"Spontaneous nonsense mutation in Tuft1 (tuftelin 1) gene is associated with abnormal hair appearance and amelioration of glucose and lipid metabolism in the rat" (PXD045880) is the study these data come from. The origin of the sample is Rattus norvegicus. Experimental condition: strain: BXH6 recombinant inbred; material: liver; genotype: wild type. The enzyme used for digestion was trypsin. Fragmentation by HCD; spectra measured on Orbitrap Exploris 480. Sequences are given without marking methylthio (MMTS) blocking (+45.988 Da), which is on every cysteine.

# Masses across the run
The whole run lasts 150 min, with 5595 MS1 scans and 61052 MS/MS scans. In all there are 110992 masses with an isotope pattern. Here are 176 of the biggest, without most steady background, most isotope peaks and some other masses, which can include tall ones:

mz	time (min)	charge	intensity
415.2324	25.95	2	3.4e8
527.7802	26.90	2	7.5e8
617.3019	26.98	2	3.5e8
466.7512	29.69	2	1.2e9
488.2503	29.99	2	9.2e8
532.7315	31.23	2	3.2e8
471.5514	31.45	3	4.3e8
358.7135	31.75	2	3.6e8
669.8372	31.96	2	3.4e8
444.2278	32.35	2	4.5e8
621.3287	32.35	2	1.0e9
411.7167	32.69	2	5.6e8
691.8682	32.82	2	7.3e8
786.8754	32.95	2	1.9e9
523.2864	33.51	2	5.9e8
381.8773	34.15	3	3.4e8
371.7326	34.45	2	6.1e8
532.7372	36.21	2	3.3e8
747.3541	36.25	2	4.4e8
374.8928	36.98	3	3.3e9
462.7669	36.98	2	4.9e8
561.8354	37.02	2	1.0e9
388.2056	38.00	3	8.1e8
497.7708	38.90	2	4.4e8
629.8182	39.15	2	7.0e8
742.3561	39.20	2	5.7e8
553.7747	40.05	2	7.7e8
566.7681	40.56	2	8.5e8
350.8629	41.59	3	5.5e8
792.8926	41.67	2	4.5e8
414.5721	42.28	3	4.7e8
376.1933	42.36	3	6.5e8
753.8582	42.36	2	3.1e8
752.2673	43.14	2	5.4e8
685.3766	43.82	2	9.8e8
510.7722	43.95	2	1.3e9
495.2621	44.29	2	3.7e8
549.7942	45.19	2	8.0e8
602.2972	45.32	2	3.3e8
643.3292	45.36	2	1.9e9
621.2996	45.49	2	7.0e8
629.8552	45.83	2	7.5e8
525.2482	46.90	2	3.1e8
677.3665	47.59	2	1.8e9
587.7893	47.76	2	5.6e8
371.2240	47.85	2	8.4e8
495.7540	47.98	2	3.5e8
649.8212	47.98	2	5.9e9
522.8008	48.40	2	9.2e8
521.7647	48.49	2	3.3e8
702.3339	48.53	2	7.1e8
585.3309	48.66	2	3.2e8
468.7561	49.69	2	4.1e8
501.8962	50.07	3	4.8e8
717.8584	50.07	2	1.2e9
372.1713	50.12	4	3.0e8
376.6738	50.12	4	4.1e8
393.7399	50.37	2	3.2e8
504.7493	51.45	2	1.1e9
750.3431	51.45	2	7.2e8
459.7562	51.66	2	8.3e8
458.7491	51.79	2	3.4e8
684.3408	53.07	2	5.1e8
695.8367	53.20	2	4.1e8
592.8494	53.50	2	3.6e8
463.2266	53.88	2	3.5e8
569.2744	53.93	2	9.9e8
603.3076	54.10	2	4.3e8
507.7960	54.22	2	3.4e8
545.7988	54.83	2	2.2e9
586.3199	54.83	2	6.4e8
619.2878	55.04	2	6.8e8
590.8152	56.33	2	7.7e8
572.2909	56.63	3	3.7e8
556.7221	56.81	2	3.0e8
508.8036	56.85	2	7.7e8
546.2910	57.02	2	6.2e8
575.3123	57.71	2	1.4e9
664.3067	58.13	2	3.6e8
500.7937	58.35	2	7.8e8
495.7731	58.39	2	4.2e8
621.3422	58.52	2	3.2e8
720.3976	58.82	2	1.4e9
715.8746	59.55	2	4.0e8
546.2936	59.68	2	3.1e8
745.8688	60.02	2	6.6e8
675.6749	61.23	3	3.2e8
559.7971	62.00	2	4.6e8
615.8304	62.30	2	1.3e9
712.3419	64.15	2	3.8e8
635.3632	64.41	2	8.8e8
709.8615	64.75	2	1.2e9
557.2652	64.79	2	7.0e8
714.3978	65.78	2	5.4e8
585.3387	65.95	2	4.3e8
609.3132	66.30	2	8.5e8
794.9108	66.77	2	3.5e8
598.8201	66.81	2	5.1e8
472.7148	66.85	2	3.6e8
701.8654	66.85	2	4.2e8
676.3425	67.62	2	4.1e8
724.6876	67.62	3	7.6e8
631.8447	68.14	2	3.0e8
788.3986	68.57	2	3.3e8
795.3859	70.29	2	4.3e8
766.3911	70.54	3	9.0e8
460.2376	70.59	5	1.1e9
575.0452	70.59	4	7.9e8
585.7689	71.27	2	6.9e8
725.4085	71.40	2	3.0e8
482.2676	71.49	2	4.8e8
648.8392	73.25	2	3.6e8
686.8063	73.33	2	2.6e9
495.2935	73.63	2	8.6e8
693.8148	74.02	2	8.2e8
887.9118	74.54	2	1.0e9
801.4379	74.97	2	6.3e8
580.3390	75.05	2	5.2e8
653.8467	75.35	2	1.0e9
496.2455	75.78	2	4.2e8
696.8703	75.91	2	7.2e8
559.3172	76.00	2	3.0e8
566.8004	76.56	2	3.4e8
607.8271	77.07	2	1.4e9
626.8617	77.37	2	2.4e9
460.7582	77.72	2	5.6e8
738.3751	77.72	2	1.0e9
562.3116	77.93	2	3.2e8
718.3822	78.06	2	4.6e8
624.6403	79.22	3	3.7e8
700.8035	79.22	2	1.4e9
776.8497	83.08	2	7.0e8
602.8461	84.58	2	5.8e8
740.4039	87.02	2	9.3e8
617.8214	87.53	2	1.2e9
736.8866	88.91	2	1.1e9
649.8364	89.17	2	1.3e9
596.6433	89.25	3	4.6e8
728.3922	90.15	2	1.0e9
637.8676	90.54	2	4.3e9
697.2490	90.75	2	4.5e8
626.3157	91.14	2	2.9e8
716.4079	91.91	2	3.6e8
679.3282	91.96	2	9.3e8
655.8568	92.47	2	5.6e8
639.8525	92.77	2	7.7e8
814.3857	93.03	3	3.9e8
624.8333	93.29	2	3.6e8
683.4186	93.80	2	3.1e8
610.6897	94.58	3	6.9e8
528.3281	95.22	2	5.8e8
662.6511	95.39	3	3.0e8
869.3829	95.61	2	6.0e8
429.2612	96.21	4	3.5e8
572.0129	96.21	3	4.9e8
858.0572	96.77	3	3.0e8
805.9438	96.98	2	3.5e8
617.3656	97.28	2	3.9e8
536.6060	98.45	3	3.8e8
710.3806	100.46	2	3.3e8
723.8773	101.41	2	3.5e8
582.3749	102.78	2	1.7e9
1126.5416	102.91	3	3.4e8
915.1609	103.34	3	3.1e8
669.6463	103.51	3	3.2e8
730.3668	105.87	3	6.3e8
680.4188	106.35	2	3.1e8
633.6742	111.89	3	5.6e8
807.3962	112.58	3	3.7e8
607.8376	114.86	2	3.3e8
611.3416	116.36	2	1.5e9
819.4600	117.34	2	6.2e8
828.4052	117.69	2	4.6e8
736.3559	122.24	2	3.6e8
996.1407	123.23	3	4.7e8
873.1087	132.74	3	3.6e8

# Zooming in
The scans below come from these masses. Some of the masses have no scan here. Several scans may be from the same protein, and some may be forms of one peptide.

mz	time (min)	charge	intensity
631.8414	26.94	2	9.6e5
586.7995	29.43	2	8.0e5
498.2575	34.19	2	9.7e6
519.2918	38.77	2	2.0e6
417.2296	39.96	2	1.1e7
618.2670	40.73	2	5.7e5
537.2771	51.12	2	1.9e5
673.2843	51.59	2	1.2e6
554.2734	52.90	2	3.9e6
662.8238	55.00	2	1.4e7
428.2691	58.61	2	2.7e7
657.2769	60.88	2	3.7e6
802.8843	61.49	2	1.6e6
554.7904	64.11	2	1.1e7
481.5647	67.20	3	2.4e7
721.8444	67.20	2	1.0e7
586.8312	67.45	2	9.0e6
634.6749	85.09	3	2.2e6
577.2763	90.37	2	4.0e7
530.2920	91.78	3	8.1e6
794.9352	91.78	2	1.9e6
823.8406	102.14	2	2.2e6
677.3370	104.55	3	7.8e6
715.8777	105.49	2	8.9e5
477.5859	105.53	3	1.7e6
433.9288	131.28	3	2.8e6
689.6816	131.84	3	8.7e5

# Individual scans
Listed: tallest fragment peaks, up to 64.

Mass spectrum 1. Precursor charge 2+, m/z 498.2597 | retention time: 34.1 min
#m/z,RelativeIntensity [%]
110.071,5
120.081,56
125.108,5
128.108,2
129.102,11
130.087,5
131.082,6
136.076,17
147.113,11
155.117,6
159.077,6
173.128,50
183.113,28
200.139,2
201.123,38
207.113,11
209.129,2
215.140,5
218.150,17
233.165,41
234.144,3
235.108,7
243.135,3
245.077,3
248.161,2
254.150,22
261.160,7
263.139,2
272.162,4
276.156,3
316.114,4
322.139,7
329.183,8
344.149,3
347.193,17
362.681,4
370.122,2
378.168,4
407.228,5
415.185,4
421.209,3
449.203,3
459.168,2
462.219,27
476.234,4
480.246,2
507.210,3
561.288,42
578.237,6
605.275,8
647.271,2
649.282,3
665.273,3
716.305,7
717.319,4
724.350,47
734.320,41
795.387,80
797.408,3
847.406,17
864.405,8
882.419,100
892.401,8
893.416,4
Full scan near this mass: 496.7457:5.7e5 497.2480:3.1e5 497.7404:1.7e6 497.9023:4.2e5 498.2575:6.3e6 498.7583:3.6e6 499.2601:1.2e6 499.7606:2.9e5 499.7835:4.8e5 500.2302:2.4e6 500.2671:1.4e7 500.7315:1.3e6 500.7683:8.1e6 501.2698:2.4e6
Ions assigned: 147.113 y1+ +K, 218.150 y2+ +A, 347.193 y3+ +E, 462.219 y4+ +D, 561.288 y5+ +V, 724.350 y6+ +Y, 362.681 y6++, 795.387 y7+ +A, 882.419 y8+ +S, 201.123 b2+ +LS, 272.162 b3+ +A, 129.102 y1-H2O+, 130.087 y1-NH3+, 200.139 y2-H2O+, 329.183 y3-H2O+, 864.405 y8-H2O+, 183.113 b2-H2O+, 254.150 b3-H2O+, 173.128 a2+, 131.082 internal SA-CO, 159.077 internal SA, 207.113 internal AY-CO, 235.108 internal AY, 245.077 internal DE, 263.139 internal YV, 316.114 internal DEA, 322.139 internal SAY, 378.168 internal YVD, 415.185 internal VDEA, 421.209 internal SAYV, 449.203 internal AYVD, 507.210 internal YVDE, 136.076 Imm-Y
Candidate peptides:
1) LSAYVDEAK: 0.99
Another precursor seems to contribute: FLEEEAEK, charge 2, m/z 497.74; its peaks: 261.160 b2+, 276.156 y2+, 476.234 y4+, 605.275 y5+, 734.320 y6+, 847.406 y7+

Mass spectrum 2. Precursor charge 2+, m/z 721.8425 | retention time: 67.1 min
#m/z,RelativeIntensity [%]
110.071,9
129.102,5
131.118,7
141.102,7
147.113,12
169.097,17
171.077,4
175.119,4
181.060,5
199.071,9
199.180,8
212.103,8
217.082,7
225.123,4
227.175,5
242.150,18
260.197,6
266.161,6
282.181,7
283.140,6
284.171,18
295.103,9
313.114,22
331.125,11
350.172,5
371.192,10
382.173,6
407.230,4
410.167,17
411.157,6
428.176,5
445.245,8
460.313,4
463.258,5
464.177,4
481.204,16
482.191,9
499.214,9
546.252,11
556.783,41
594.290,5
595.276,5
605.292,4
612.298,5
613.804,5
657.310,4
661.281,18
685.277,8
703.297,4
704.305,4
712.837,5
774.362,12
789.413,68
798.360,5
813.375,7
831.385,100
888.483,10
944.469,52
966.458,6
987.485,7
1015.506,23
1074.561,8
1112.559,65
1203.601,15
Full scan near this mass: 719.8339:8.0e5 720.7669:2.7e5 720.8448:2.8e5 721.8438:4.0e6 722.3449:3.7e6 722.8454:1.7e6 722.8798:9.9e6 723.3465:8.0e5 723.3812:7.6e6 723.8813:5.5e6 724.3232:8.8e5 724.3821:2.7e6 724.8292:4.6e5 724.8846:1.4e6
Ions assigned: 147.113 y1+ +K, 284.171 y2+ +H, 546.252 y4+ +CL, 661.281 y5+ +D, 774.362 y6+ +I, 831.385 y7+ +G, 944.469 y8+ +L, 1015.506 y9+ +A, 1112.559 y10+ +P, 556.783 y10++, 613.804 y11++ +N, 217.082 b2+ +ES, 331.125 b3+ +N, 428.176 b4+ +P, 499.214 b5+ +A, 612.298 b6+ +L, 129.102 y1-H2O+, 266.161 y2-H2O+, 813.375 y7-H2O+, 605.292 y11-NH3++, 199.071 b2-H2O+, 313.114 b3-H2O+, 410.167 b4-H2O+, 481.204 b5-H2O+, 482.191 b5-NH3+, 594.290 b6-H2O+, 595.276 b6-NH3+, 712.837 parent-H2O++, 141.102 internal PA-CO, 169.097 internal PA, 212.103 internal NP, 242.150 internal ALG, 282.181 internal PAL, 283.140 internal NPA, 110.071 Imm-H
Candidate peptides:
1) ESNPALGIDCLHK: 0.99

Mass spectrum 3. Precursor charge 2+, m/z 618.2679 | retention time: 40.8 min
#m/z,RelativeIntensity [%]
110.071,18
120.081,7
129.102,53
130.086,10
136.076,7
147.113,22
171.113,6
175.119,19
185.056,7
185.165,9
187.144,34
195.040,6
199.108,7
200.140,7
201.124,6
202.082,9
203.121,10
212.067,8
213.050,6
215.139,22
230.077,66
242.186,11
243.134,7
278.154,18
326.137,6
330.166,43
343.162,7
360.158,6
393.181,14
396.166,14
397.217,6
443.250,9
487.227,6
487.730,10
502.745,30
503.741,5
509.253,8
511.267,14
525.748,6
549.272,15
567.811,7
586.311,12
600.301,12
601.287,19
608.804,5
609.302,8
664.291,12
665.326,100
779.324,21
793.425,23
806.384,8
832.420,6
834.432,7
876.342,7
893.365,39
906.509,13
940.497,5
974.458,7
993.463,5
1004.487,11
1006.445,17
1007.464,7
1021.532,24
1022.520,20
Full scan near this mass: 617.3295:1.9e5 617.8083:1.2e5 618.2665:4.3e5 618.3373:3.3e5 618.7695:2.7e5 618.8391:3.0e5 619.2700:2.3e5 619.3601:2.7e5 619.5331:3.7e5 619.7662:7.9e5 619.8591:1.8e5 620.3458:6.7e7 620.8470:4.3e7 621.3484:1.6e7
Ions assigned: 147.113 y1+ +K, 278.154 y2+ +M, 393.181 y3+ +D, 549.272 y5+ +GV, 664.291 y6+ +D, 779.324 y7+ +D, 893.365 y8+ +N, 1006.445 y9+ +L, 230.077 b2+ +DN, 343.162 b3+ +L, 129.102 y1-H2O+, 130.086 y1-NH3+, 876.342 y8-NH3+, 212.067 b2-H2O+, 213.050 b2-NH3+, 326.137 b3-NH3+, 202.082 a2+
Candidate peptides:
1) DNLNDDGVDMK: 0.99

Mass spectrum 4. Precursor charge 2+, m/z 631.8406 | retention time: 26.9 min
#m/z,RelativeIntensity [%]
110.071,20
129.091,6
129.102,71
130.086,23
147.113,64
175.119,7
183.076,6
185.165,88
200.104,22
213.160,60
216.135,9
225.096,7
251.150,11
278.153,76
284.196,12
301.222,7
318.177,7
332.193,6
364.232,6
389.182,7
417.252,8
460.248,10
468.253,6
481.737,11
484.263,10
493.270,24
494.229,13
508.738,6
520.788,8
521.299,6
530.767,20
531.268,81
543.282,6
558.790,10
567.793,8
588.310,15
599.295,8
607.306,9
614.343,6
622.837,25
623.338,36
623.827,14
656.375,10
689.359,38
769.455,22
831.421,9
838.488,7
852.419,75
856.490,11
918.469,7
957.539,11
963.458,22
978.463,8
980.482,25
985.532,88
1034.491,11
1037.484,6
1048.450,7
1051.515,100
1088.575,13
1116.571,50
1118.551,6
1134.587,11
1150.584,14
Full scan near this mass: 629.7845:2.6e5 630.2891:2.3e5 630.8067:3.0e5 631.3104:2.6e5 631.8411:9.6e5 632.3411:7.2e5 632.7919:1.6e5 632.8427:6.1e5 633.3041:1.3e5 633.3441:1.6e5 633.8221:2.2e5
Ions assigned: 147.113 y1+ +K, 278.153 y2+ +M, 494.229 y4+ +SE, 607.306 y5+ +L, 1134.587 y9+, 567.793 y9++, 543.282 b4+, 656.375 b5+ +I, 769.455 b6+ +L, 856.490 b7+ +S, 985.532 b8+ +E, 493.270 b8++, 1116.571 b9+ +M, 558.790 b9++, 129.102 y1-H2O+, 130.086 y1-NH3+, 389.182 y3-H2O+, 831.421 y7-H2O+, 838.488 b7-H2O+, 484.263 b8-H2O++, 957.539 a8+, 1088.575 a9+, 622.837 parent-H2O++, 623.338 parent-H2O++ iso1
Candidate peptides:
1) KREEILSEMK: 0.99

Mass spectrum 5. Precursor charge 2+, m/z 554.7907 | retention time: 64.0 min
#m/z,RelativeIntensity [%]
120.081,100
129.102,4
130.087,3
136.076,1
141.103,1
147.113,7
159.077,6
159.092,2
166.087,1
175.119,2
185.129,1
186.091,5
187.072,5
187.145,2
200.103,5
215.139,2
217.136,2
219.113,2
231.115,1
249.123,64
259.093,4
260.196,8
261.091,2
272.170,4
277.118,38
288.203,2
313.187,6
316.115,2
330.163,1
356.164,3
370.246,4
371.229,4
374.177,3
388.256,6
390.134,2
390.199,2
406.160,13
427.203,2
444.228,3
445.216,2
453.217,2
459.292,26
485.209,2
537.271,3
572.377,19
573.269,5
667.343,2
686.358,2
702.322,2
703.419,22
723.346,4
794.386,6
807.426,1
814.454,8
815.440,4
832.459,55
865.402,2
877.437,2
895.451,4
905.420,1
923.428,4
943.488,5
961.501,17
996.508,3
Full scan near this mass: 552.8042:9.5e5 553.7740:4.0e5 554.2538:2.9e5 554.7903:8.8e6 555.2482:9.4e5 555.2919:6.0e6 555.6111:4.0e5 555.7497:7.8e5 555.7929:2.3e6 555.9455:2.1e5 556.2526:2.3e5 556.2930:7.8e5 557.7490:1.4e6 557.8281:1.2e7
Ions assigned: 147.113 y1+ +K, 260.196 y2+ +I, 388.256 y3+ +Q, 459.292 y4+ +A, 572.377 y5+ +I, 703.419 y6+ +M, 832.459 y7+ +E, 961.501 y8+ +E, 277.118 b2+ +FE, 406.160 b3+ +E, 129.102 y1-H2O+, 130.087 y1-NH3+, 370.246 y3-H2O+, 371.229 y3-NH3+, 814.454 y7-H2O+, 815.440 y7-NH3+, 943.488 y8-H2O+, 249.123 a2+, 185.129 internal IA, 200.103 internal AQ, 259.093 internal EE, 261.091 internal EM, 313.187 internal IAQ, 356.164 internal EMI-H2O, 374.177 internal EMI, 390.134 internal EEM, 444.228 internal MIAQ, 120.081 Imm-F
Candidate peptides:
1) FEEMIAQIK: 0.99

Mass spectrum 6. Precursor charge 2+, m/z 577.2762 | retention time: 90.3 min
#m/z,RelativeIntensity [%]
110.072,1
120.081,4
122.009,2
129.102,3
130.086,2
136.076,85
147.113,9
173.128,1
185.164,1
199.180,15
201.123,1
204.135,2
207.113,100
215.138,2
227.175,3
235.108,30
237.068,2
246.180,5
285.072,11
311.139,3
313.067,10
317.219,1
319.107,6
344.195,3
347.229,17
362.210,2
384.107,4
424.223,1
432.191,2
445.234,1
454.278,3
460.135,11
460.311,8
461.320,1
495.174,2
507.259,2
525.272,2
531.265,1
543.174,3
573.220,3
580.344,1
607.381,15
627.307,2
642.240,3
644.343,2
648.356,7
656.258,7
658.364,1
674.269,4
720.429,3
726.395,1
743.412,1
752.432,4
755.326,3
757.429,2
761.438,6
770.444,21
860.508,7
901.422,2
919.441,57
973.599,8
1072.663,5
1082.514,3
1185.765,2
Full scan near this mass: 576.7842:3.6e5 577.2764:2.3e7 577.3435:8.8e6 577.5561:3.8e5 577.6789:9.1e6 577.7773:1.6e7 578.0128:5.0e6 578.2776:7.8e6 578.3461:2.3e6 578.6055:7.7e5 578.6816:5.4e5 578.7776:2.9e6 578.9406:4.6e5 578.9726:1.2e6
Ions assigned: 147.113 y1+ +K, 246.180 y2+ +V, 347.229 y3+ +T, 460.311 y4+ +I, 607.381 y5+ +F, 770.444 y6+ +Y, 919.441 y7+ +C, 1082.514 y8+ +Y, 235.108 b2+ +AY, 384.107 b3+ +C, 129.102 y1-H2O+, 130.086 y1-NH3+, 752.432 y6-H2O+, 901.422 y7-H2O+, 207.113 a2+, 173.128 internal TV-CO, 201.123 internal TV, 215.138 internal IT, 285.072 internal YC-CO, 311.139 internal YF, 313.067 internal YC, 344.195 internal FIT-H2O, 362.210 internal FIT, 424.223 internal YFI, 460.135 internal CYF, 525.272 internal YFIT, 573.220 internal CYFI, 120.081 Imm-F, 136.076 Imm-Y
Candidate peptides:
1) AYCYFITVK: 0.99

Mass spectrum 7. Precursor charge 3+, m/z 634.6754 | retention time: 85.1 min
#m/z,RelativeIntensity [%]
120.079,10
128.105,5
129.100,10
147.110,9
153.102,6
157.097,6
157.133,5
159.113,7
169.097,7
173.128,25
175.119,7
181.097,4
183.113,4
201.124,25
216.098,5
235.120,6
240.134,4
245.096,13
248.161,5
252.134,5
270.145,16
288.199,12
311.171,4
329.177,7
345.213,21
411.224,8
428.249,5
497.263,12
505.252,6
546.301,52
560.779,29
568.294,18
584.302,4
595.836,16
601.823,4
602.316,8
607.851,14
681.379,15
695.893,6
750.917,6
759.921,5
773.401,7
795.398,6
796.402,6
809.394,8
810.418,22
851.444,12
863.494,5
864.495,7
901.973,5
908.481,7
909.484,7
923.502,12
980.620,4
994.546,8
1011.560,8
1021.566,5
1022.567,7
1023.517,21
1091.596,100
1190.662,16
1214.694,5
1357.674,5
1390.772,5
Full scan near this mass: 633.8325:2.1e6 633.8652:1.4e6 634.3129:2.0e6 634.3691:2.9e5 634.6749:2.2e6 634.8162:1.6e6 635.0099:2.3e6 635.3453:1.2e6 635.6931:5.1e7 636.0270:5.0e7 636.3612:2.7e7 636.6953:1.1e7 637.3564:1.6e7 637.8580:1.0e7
Ions assigned: 248.161 y2+ +TK, 345.213 y3+ +P, 1214.694 y10+, 607.851 y10++, 773.401 y13++ +DTD, 851.444 y15++ +GV, 901.973 y16++ +T, 201.124 b2+ +VT, 183.113 b2-H2O+, 240.134 b3-H2O+, 173.128 a2+, 120.079 Imm-F
Candidate peptides:
1) VTGVDTDPHFIIYVPTK: 0.90

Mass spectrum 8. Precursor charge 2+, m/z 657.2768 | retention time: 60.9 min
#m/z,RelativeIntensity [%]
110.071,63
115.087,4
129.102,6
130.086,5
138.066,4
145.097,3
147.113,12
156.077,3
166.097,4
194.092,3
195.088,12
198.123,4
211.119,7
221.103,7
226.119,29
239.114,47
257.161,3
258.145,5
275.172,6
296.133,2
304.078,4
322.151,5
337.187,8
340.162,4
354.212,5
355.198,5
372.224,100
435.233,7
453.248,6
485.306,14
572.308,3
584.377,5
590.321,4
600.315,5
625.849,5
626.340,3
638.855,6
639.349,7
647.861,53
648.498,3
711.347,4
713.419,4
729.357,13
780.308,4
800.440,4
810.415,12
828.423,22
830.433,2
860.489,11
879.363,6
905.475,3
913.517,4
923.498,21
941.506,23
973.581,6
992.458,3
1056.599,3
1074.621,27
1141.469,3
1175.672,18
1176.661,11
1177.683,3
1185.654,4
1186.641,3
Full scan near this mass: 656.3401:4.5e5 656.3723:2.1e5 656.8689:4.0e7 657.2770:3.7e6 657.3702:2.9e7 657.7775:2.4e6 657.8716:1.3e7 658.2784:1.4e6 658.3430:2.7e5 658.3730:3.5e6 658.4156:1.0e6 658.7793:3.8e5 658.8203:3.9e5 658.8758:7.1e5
Ions assigned: 147.113 y1+ +K, 780.308 y6+, 992.458 y8+ +LV, 1141.469 y9+ +C, 129.102 y1-H2O+, 130.086 y1-NH3+, 304.078 b3-H2O+, 145.097 a2+
Candidate peptides:
1) ATCLVDEEEMK: 0.90
Another precursor seems to contribute: HTTIFEVLPQK, charge 2, m/z 656.87; its peaks: 239.114 b2+, 275.172 y2+, 340.162 b3+, 372.224 y3+, 453.248 b4+, 485.306 y4+, 584.377 y5+, 600.315 b5+, 713.419 y6+, 729.357 b6+, 828.423 b7+, 860.489 y7+, 941.506 b8+, 1074.621 y9+, 1175.672 y10+

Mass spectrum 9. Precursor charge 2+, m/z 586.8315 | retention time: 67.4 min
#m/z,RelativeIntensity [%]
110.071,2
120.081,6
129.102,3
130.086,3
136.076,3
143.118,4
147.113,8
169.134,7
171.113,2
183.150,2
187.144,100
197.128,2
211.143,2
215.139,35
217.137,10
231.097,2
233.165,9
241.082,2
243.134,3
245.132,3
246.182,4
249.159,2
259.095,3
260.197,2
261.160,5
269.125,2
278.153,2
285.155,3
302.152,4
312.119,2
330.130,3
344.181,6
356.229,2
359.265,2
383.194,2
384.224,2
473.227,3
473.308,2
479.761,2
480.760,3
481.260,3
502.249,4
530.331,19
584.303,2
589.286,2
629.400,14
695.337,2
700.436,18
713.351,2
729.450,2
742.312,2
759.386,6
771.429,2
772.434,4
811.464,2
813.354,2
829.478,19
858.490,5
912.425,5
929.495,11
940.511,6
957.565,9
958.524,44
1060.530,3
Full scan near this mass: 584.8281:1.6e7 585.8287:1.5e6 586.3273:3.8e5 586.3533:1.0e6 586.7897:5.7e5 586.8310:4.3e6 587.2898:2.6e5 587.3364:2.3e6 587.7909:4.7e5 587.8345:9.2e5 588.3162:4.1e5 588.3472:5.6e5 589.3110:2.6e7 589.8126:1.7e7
Ions assigned: 147.113 y1+ +K, 246.182 y2+ +V, 359.265 y3+ +I, 473.308 y4+ +N, 530.331 y5+ +G, 629.400 y6+ +V, 700.436 y7+ +A, 829.478 y8+ +E, 958.524 y9+ +E, 479.761 y9++, 215.139 b2+ +TL, 344.181 b3+ +E, 473.227 b4+ +E, 129.102 y1-H2O+, 130.086 y1-NH3+, 811.464 y8-H2O+, 940.511 y9-H2O+, 197.128 b2-H2O+, 187.144 a2+, 143.118 internal AV-CO, 171.113 internal AV, 231.097 internal EE-CO, 241.082 internal EE-H2O, 243.134 internal LE, 259.095 internal EE, 285.155 internal GNI, 312.119 internal EEA-H2O, 330.130 internal EEA, 384.224 internal VGNI
Candidate peptides:
1) TLEEAVGNIVK: 0.99
Another precursor seems to contribute: IMGLGLSPEEK, charge 2, m/z 587.31; its peaks: 245.132 b2+, 302.152 b3+, 502.249 y4+, 589.286 y5+, 759.386 y7+, 929.495 y9+, 1060.530 y10+

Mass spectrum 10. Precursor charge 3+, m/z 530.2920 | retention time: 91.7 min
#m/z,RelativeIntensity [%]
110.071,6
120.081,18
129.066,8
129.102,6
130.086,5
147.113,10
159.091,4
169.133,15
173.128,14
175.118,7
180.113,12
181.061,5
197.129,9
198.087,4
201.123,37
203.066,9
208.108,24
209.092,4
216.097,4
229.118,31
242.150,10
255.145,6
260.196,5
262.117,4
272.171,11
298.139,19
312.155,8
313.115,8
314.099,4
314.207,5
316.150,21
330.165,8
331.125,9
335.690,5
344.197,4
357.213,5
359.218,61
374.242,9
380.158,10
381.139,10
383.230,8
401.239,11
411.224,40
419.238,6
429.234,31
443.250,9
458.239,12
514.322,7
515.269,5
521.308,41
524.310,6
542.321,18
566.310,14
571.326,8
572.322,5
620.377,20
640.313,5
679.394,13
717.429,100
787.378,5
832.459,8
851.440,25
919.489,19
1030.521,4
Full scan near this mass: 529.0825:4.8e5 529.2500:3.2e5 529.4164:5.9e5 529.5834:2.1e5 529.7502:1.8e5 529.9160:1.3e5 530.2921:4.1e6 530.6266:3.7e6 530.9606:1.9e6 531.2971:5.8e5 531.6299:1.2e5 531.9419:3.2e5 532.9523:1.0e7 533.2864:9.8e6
Ions assigned: 147.113 y1+ +K, 260.196 y2+ +L, 374.242 y3+ +N, 521.308 y4+ +F, 620.377 y5+ +V, 717.429 y6+ +P, 359.218 y6++, 832.459 y7+ +D, 919.489 y8+ +S, 229.118 b2+ +VE, 316.150 b3+ +S, 429.234 b4+ +I, 542.321 b5+ +I, 129.102 y1-H2O+, 130.086 y1-NH3+, 357.213 y3-NH3+, 1030.521 y9-NH3+, 515.269 y9-H2O++, 298.139 b3-H2O+, 411.224 b4-H2O+, 524.310 b5-H2O+, 201.123 a2+, 401.239 a4+, 514.322 a5+, 169.133 internal PV-CO, 197.129 internal PV, 198.087 internal QS-H2O, 203.066 internal SD, 216.097 internal QS, 242.150 internal IQ, 262.117 internal FN, 312.155 internal DPV, 313.115 internal QSD-H2O, 314.207 internal SII, 330.165 internal ESI, 331.125 internal QSD, 344.197 internal PVF, 443.250 internal ESII, 458.239 internal PVFN, 571.326 internal PVFNL, 120.081 Imm-F
Candidate peptides:
1) VESIIQSDPVFNLK: 0.99

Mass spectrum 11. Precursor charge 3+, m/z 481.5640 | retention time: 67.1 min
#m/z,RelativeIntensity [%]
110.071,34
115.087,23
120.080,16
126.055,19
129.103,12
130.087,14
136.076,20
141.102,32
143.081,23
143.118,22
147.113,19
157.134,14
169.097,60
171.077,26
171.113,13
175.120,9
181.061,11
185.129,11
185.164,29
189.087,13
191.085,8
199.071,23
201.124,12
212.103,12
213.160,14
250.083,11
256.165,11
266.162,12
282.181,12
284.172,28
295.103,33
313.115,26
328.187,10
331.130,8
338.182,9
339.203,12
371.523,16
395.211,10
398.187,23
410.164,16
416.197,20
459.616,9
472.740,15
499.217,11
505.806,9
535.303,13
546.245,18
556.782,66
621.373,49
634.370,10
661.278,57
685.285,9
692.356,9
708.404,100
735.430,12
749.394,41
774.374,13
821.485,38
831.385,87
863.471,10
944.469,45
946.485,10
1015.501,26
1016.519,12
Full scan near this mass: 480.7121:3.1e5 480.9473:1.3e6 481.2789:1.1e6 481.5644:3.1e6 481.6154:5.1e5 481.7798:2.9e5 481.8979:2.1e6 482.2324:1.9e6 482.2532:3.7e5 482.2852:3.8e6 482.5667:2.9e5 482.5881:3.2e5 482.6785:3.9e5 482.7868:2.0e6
The same neutral mass as scan 2, at another charge and at about the same time. Shared peaks include scan 2's y2+, y4+, y5+, y6+, y7+, y8+, y9+ and y10++.
Ions assigned: 147.113 y1+ +K, 284.172 y2+ +H, 546.245 y4+ +CL, 661.278 y5+ +D, 774.374 y6+ +I, 831.385 y7+ +G, 416.197 y7++, 944.469 y8+ +L, 472.740 y8++, 1015.501 y9+ +A, 556.782 y10++ +P, 371.523 y10+++, 331.130 b3+ +ESN, 499.217 b5+ +PA, 129.103 y1-H2O+, 130.087 y1-NH3+, 266.162 y2-H2O+, 199.071 b2-H2O+, 313.115 b3-H2O+, 410.164 b4-H2O+, 189.087 a2+, 282.181 internal PAL, 339.203 internal PALG, 110.071 Imm-H
Candidate peptides:
1) ESNPALGIDCLHK: 0.99
Another precursor seems to contribute: AALSGLLYR, charge 2, m/z 482.29; its peaks: 143.081 b2+, 175.120 y1+, 256.165 b3+, 338.182 y2+, 621.373 y5+, 708.404 y6+, 821.485 y7+

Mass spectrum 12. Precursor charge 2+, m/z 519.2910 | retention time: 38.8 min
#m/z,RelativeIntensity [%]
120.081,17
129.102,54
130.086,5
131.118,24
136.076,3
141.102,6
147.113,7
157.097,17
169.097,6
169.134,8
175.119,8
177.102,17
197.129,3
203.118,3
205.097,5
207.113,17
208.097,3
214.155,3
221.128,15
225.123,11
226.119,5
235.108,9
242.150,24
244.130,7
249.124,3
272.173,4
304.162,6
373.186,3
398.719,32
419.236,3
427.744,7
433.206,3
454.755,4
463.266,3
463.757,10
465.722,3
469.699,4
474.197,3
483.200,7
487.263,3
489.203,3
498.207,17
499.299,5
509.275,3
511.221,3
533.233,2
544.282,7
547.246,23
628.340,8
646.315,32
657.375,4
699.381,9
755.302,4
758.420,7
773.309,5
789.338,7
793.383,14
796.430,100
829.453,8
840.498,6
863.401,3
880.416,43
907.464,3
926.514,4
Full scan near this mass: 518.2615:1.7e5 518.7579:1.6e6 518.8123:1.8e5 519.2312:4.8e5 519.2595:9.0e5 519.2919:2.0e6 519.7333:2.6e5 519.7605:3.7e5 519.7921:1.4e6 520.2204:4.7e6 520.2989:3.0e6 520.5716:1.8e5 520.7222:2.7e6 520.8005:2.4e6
Ions assigned: 175.119 y1+ +R, 272.173 y2+ +P, 499.299 y4+ +NL, 628.340 y5+ +E, 699.381 y6+ +A, 796.430 y7+ +P, 398.719 y7++, 242.150 b2+ +LQ, 907.464 y8-NH3+, 225.123 b2-NH3+, 214.155 a2+
Candidate peptides:
1) LQPAENLPR: 0.99

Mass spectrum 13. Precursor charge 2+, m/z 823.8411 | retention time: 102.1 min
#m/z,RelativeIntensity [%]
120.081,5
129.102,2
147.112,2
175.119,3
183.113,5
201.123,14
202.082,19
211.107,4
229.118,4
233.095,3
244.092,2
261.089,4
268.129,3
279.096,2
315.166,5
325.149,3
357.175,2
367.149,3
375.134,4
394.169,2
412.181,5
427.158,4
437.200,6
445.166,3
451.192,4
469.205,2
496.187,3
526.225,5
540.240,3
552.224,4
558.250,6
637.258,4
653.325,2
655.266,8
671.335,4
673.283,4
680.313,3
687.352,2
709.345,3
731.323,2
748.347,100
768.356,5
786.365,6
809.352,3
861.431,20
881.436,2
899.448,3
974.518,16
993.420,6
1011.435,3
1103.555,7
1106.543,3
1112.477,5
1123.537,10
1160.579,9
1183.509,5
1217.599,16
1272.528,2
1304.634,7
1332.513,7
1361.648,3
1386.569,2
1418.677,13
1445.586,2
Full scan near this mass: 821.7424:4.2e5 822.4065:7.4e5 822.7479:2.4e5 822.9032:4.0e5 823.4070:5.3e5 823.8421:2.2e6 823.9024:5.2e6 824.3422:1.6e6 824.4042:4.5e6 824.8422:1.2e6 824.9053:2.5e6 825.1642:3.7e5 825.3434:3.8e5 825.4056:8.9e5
Ions assigned: 147.112 y1+ +K, 1123.537 y9+, 1272.528 y10+ +C, 1386.569 y11+ +N, 261.089 b2+ +ME, 375.134 b3+ +N, 129.102 y1-H2O+, 233.095 a2+
Candidate peptides:
1) MENCPDELYDIMK: 0.90
Another precursor seems to contribute: EVGGSGGELIPVDCLR, charge 2, m/z 823.90; its peaks: 175.119 y1+, 229.118 b2+, 437.200 y3+, 552.224 y4+, 748.347 y6+, 786.365 b9+, 861.431 y7+, 899.448 b10+, 974.518 y8+, 1103.555 y9+, 1160.579 y10+, 1217.599 y11+, 1304.634 y12+, 1361.648 y13+, 1418.677 y14+

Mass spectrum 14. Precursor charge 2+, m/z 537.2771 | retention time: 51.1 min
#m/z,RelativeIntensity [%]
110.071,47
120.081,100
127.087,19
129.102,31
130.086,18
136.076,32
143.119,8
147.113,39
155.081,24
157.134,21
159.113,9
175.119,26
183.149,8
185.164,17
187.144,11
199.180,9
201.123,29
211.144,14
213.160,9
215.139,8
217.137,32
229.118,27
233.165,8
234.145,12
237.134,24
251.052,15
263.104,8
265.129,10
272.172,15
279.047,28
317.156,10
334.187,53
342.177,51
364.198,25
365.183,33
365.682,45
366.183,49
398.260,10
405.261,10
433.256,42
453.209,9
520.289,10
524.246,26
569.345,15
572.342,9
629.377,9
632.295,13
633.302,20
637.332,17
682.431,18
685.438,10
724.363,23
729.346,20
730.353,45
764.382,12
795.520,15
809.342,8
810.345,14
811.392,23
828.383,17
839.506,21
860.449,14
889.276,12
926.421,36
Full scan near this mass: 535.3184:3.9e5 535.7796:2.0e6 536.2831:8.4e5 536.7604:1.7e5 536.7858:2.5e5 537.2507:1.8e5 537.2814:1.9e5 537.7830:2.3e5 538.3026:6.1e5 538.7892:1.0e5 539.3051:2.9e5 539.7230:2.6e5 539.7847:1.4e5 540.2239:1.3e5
Ions assigned: 147.113 y1+ +K, 569.345 y5+, 682.431 y6+ +L, 795.520 y7+ +I, 398.260 y7++, 279.047 b2+ +CE, 828.383 b7+, 129.102 y1-H2O+, 130.086 y1-NH3+, 251.052 a2+, 110.071 Imm-H
Candidate peptides:
1) CEILHSVVK: 0.99

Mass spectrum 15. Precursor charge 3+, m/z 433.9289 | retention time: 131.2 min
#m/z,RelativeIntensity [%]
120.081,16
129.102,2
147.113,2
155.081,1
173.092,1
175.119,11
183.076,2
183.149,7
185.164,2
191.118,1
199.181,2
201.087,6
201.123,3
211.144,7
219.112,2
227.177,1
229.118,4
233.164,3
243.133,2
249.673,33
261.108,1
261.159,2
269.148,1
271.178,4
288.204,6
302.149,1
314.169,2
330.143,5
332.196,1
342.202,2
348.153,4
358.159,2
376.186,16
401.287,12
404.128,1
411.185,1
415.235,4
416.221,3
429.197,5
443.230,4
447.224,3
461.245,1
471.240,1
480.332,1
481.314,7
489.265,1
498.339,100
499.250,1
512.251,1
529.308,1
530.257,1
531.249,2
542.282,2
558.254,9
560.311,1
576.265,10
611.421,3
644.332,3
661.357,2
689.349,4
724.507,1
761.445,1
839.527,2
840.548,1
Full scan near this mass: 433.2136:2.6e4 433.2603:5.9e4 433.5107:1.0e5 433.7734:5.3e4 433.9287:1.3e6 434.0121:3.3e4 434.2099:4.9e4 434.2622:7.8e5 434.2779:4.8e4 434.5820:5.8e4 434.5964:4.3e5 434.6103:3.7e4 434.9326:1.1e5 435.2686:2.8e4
Ions assigned: 175.119 y1+ +R, 288.204 y2+ +I, 401.287 y3+ +L, 498.339 y4+ +P, 249.673 y4++, 611.421 y5+ +L, 724.507 y6+ +L, 839.527 y7+ +D, 201.087 b2+ +EA, 348.153 b3+ +F, 461.245 b4+ +L, 576.265 b5+ +D, 689.349 b6+ +L, 271.178 y2-NH3+, 480.332 y4-H2O+, 481.314 y4-NH3+, 183.076 b2-H2O+, 330.143 b3-H2O+, 443.230 b4-H2O+, 558.254 b5-H2O+, 173.092 a2+, 661.357 a6+, 183.149 internal LP-CO, 191.118 internal AF-CO, 199.181 internal LL-CO, 201.123 internal LD-CO, 211.144 internal LP, 219.112 internal AF, 227.177 internal LL, 229.118 internal LD, 233.164 internal FL-CO, 261.159 internal FL, 332.196 internal AFL, 342.202 internal LDL, 376.186 internal FLD, 447.224 internal AFLD, 120.081 Imm-F
Candidate peptides:
1) EAFLDLLPLIR: 0.99

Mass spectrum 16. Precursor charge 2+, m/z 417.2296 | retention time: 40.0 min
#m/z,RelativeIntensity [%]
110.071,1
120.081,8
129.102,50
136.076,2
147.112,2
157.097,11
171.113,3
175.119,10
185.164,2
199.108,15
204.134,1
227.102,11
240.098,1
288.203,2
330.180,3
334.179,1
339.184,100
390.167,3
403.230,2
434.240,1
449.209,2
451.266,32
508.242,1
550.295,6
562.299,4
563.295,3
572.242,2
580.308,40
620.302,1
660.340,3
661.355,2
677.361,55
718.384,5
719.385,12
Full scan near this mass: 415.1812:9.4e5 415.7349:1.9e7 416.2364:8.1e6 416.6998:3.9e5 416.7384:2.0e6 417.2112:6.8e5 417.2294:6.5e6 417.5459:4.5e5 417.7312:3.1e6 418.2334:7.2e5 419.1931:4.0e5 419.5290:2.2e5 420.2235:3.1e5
Ions assigned: 175.119 y1+ +R, 288.203 y2+ +I, 451.266 y3+ +Y, 580.308 y4+ +E, 677.361 y5+ +P, 339.184 y5++, 157.097 b2+ +GV, 434.240 y3-NH3+, 562.299 y4-H2O+, 660.340 y5-NH3+, 330.180 y5-H2O++, 129.102 a2+, 199.108 internal PE-CO, 227.102 internal PE, 390.167 internal PEY, 136.076 Imm-Y
Candidate peptides:
1) GVPEYIR: 0.99

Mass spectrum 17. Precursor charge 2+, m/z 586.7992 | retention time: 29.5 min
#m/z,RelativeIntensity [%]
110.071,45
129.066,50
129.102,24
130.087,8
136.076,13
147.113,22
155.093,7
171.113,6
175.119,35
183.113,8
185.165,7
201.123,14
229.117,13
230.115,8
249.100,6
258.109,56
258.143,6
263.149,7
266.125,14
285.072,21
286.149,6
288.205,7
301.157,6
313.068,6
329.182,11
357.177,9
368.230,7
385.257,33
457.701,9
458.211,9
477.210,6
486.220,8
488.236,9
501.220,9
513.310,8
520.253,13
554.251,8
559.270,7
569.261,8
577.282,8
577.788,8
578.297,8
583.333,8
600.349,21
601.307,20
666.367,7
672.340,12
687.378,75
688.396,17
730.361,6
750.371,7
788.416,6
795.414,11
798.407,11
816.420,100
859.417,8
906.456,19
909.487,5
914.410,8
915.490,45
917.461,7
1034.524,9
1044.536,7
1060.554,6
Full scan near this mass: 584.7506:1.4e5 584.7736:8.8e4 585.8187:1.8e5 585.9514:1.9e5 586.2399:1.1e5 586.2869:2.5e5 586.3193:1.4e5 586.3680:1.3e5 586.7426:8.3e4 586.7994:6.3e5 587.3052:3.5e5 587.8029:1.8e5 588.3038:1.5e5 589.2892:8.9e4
Ions assigned: 175.119 y1+ +R, 288.205 y2+ +L, 385.257 y3+ +P, 513.310 y4+ +Q, 600.349 y5+ +S, 687.378 y6+ +S, 816.420 y7+ +E, 915.490 y8+ +V, 1044.536 y9+ +E, 129.066 b2+ +GA, 258.109 b3+ +E, 357.177 b4+ +V, 486.220 b5+ +E, 368.230 y3-NH3+, 798.407 y7-H2O+, 230.115 a3+, 329.182 a4+, 201.123 internal EV-CO, 229.117 internal EV
Candidate peptides:
1) GAEVESSQPLR: 0.99

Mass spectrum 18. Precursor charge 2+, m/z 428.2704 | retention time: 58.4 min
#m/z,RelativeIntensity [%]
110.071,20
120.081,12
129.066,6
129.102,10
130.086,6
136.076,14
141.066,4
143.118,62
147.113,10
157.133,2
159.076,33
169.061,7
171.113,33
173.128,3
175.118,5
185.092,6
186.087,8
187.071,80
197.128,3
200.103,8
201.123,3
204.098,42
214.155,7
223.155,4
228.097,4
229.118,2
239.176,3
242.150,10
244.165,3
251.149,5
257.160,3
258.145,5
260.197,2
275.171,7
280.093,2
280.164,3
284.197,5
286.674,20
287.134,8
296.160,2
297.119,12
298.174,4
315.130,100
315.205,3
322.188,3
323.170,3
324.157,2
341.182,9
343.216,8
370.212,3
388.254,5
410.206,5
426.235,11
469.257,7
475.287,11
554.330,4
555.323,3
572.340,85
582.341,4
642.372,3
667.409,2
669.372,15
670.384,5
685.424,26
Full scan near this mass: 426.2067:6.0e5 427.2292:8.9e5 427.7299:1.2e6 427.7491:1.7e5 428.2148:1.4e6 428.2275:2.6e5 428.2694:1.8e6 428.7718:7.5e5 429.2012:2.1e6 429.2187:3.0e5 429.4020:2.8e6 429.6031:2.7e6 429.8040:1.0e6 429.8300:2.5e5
Ions assigned: 147.113 y1+ +K, 275.171 y2+ +Q, 388.254 y3+ +L, 475.287 y4+ +S, 572.340 y5+ +P, 286.674 y5++, 685.424 y6+ +L, 343.216 y6++, 171.113 b2+ +GI, 284.197 b3+ +L, 129.102 y1-H2O+, 130.086 y1-NH3+, 257.160 y2-H2O+, 258.145 y2-NH3+, 554.330 y5-H2O+, 667.409 y6-H2O+, 143.118 a2+, 280.164 internal LPS-H2O, 298.174 internal LPS, 426.235 internal PSLQ
Candidate peptides:
1) GILPSLQK: 0.99

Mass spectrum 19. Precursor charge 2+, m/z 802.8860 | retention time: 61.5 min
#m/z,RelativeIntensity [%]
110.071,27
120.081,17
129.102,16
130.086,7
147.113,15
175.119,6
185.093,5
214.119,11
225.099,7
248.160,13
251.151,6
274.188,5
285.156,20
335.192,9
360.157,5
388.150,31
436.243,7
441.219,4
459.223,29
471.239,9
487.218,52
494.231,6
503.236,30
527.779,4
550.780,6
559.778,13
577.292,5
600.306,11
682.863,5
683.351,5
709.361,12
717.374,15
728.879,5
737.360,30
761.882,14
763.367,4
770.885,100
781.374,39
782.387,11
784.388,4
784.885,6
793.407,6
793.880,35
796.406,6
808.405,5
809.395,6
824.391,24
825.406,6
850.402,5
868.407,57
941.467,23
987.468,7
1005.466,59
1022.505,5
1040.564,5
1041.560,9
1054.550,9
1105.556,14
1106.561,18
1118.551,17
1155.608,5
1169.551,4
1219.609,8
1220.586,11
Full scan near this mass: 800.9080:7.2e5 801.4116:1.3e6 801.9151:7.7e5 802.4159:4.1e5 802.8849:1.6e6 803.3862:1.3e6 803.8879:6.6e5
Ions assigned: 147.113 y1+ +K, 248.160 y2+ +T, 335.192 y3+ +S, 436.243 y4+ +T, 781.374 y7+ +PTM[Oxidation], 868.407 y8+ +S, 1005.466 y9+ +H, 503.236 y9++, 1118.551 y10+ +I, 559.778 y10++, 388.150 b3+ +[Gln->pyro-Glu]-QEF, 487.218 b4+ +V, 600.306 b5+ +I, 737.360 b6+ +H, 824.391 b7+ +S, 129.102 y1-H2O+, 130.086 y1-NH3+, 717.374 y7-CH4SO+, 763.367 y7-H2O+, 850.402 y8-H2O+, 941.467 y9-CH4SO+, 471.239 y9-CH4SO++, 494.231 y9-H2O++, 1054.550 y10-CH4SO+, 527.779 y10-CH4SO++, 360.157 a3+, 459.223 a4+, 709.361 a6+, 770.885 parent-CH4SO++, 793.880 parent-H2O++, 185.093 internal SP, 225.099 internal HS, 251.151 internal IH, 110.071 Imm-H, 120.081 Imm-F
Candidate peptides:
1) [Gln->pyro-Glu]-QEFVIHSPTM[Oxidation]TSTK: 0.99

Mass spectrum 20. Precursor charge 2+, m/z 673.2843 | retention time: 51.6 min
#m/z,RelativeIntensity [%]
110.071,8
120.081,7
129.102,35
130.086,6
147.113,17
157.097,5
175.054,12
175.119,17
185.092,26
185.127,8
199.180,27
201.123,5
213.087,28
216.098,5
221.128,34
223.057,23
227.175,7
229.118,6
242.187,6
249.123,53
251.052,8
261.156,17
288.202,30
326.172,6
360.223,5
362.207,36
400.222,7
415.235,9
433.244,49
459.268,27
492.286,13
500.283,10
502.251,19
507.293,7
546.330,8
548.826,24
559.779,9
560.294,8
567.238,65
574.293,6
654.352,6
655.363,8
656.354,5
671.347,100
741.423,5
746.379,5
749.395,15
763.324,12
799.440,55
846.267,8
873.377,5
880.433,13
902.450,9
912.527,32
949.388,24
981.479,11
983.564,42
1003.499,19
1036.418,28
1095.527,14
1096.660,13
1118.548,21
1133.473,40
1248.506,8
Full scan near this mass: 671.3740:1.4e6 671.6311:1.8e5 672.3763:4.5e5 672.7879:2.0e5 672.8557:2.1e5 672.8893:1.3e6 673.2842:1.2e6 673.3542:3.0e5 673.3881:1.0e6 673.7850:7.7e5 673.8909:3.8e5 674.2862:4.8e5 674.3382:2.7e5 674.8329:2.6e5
Ions assigned: 147.113 y1+ +K, 261.156 y2+ +N, 360.223 y3+ +V, 507.293 y4+ +F, 749.395 y6+ +NQ, 880.433 y7+ +M, 981.479 y8+ +T, 1095.527 y9+ +N, 251.052 b2+ +TC, 129.102 y1-H2O+, 130.086 y1-NH3+, 223.057 a2+, 120.081 Imm-F
Candidate peptides:
1) TCNTMNQFVNK: 0.90
Another precursor seems to contribute: PDPSGECNPDLR, charge 2, m/z 673.28; its peaks: 175.119 y1+, 213.087 b2+, 288.202 y2+, 500.283 y4+, 763.324 y6+, 949.388 y8+, 1036.418 y9+, 1133.473 y10+, 1248.506 y11+

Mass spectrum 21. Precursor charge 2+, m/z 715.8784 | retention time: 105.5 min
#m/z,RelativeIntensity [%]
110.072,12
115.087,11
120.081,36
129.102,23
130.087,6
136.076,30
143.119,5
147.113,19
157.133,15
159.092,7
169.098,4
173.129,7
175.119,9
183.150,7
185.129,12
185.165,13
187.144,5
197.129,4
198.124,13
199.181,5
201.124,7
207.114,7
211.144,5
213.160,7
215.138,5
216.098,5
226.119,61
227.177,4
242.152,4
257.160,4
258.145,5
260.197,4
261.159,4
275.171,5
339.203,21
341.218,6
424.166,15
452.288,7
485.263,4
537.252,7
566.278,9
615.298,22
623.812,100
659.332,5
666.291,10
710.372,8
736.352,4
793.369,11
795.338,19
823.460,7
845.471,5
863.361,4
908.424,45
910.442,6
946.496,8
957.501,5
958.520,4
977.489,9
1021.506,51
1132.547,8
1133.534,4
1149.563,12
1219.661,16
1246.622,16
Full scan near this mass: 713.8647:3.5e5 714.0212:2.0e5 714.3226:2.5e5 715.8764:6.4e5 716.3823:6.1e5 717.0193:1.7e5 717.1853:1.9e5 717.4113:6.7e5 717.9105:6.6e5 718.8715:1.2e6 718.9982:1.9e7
Ions assigned: 147.113 y1+ +K, 275.171 y2+ +Q, 424.166 y3+ +C, 537.252 y4+ +I, 666.291 y5+ +E, 795.338 y6+ +E, 908.424 y7+ +L, 1021.506 y8+ +I, 1149.563 y9+ +Q, 1246.622 y10+ +P, 623.812 y10++, 659.332 y11++ +A, 185.129 b2+ +LA, 129.102 y1-H2O+, 130.087 y1-NH3+, 257.160 y2-H2O+, 258.145 y2-NH3+, 1132.547 y9-NH3+, 566.278 y9-H2O++, 615.298 y10-NH3++, 157.133 a2+, 169.098 internal AP, 198.124 internal PQ-CO, 199.181 internal IL-CO, 226.119 internal PQ, 227.177 internal IL, 242.152 internal QI, 339.203 internal PQI, 452.288 internal PQIL, 485.263 internal ILEE, 710.372 internal PQILEE
Candidate peptides:
1) LAPQILEEICQK: 0.99

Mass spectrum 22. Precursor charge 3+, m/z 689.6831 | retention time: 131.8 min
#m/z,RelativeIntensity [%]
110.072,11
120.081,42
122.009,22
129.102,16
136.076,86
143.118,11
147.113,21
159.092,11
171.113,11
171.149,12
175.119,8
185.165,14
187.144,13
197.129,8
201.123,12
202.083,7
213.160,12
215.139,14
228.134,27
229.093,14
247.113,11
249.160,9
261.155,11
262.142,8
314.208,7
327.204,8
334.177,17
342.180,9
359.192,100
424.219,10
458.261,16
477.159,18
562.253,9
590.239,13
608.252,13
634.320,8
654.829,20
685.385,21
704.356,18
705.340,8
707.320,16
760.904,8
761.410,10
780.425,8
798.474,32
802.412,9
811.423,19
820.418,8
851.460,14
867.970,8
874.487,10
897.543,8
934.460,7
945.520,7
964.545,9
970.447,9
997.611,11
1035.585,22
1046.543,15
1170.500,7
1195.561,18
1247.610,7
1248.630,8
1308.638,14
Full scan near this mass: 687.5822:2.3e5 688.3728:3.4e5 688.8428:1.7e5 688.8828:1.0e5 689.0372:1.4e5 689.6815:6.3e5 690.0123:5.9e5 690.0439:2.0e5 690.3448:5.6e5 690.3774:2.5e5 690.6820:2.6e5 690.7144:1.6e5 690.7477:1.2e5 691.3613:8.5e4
Ions assigned: 147.113 y1+ +K, 262.142 y2+ +D, 359.192 y3+ +P, 458.261 y4+ +V, 685.385 y6+ +NL, 798.474 y7+ +I, 897.543 y8+ +V, 1046.543 y9+ +C, 1247.610 y11+ +SN, 608.252 b5+, 707.320 b6+ +V, 820.418 b7+ +I, 1170.500 b10+ +SNC, 129.102 y1-H2O+, 477.159 b4-H2O+, 590.239 b5-H2O+, 802.412 b7-H2O+, 185.165 internal IV-CO, 197.129 internal VP, 201.123 internal IS, 202.083 internal SN, 213.160 internal IV, 228.134 internal IN, 327.204 internal VIN, 136.076 Imm-Y
Candidate peptides:
1) ESYDIVISNCVINLVPDK: 0.90

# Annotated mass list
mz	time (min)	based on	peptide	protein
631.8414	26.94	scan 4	KREEILSEMK	A1cf
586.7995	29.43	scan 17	GAEVESSQPLR	Igf2r
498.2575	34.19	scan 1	LSAYVDEAK	A1cf
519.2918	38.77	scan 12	LQPAENLPR	Pex1
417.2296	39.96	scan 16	GVPEYIR	As3mt
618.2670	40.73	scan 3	DNLNDDGVDMK	Lyn
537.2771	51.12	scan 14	CEILHSVVK	Pex1
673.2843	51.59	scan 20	TCNTMNQFVNK	Cops6
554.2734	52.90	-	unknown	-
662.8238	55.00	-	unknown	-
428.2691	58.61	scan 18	GILPSLQK	Acox2
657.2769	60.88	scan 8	ATCLVDEEEMK	Itih1
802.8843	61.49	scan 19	[Gln->pyro-Glu]-QEFVIHSPTM[Oxidation]TSTK	a variant or close relative of Acox2
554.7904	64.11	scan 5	FEEMIAQIK	Cct5
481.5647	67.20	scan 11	ESNPALGIDCLHK	Cct5
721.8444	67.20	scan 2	ESNPALGIDCLHK	Cct5
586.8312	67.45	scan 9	TLEEAVGNIVK	Copg1
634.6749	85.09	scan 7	VTGVDTDPHFIIYVPTK	Itih1
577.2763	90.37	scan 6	AYCYFITVK	a variant or close relative of Acox2
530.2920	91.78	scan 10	VESIIQSDPVFNLK	Acox2
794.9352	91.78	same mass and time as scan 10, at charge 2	VESIIQSDPVFNLK	Acox2
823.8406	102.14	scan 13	MENCPDELYDIMK	Lyn
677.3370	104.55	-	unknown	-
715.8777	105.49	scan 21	LAPQILEEICQK	A1cf
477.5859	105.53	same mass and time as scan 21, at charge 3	LAPQILEEICQK	A1cf
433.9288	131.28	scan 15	EAFLDLLPLIR	Acox2
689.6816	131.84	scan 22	ESYDIVISNCVINLVPDK	As3mt

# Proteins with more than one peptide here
- Scans 1, 4 and 21: 3 peptides of APOBEC1 complementation factor (A1cf, Q923K9). These scans cover residues 148-157, 445-456 and 502-510 of its 594 residues.
- Scans 2, 5 and 11: 2 peptides of T-complex protein 1 subunit epsilon (Cct5, Q68FQ0). These scans cover residues 285-293 and 484-496 of its 541 residues.
- Scans 3 and 13: 2 peptides of Tyrosine-protein kinase Lyn (Lyn, Q07014). These scans cover residues 10-20 and 465-477 of its 512 residues.
- Scans 6, 10, 15, 18 and 19: 5 peptides of Peroxisomal acyl-coenzyme A oxidase 2 (Acox2, P97562) or of its close relatives.
- Scans 7 and 8: 2 peptides of Inter-alpha-trypsin inhibitor heavy chain H1 (Itih1, B2RYM3). These scans cover residues 532-542 and 659-675 of its 904 residues.
- Scans 12 and 14: 2 peptides of Peroxisomal ATPase PEX1 (Pex1, D3ZZB2). These scans cover residues 446-454 and 746-754 of its 1292 residues.
- Scans 16 and 22: 2 peptides of Arsenite methyltransferase (As3mt, Q8VHT6). These scans cover residues 38-44 and 147-164 of its 369 residues.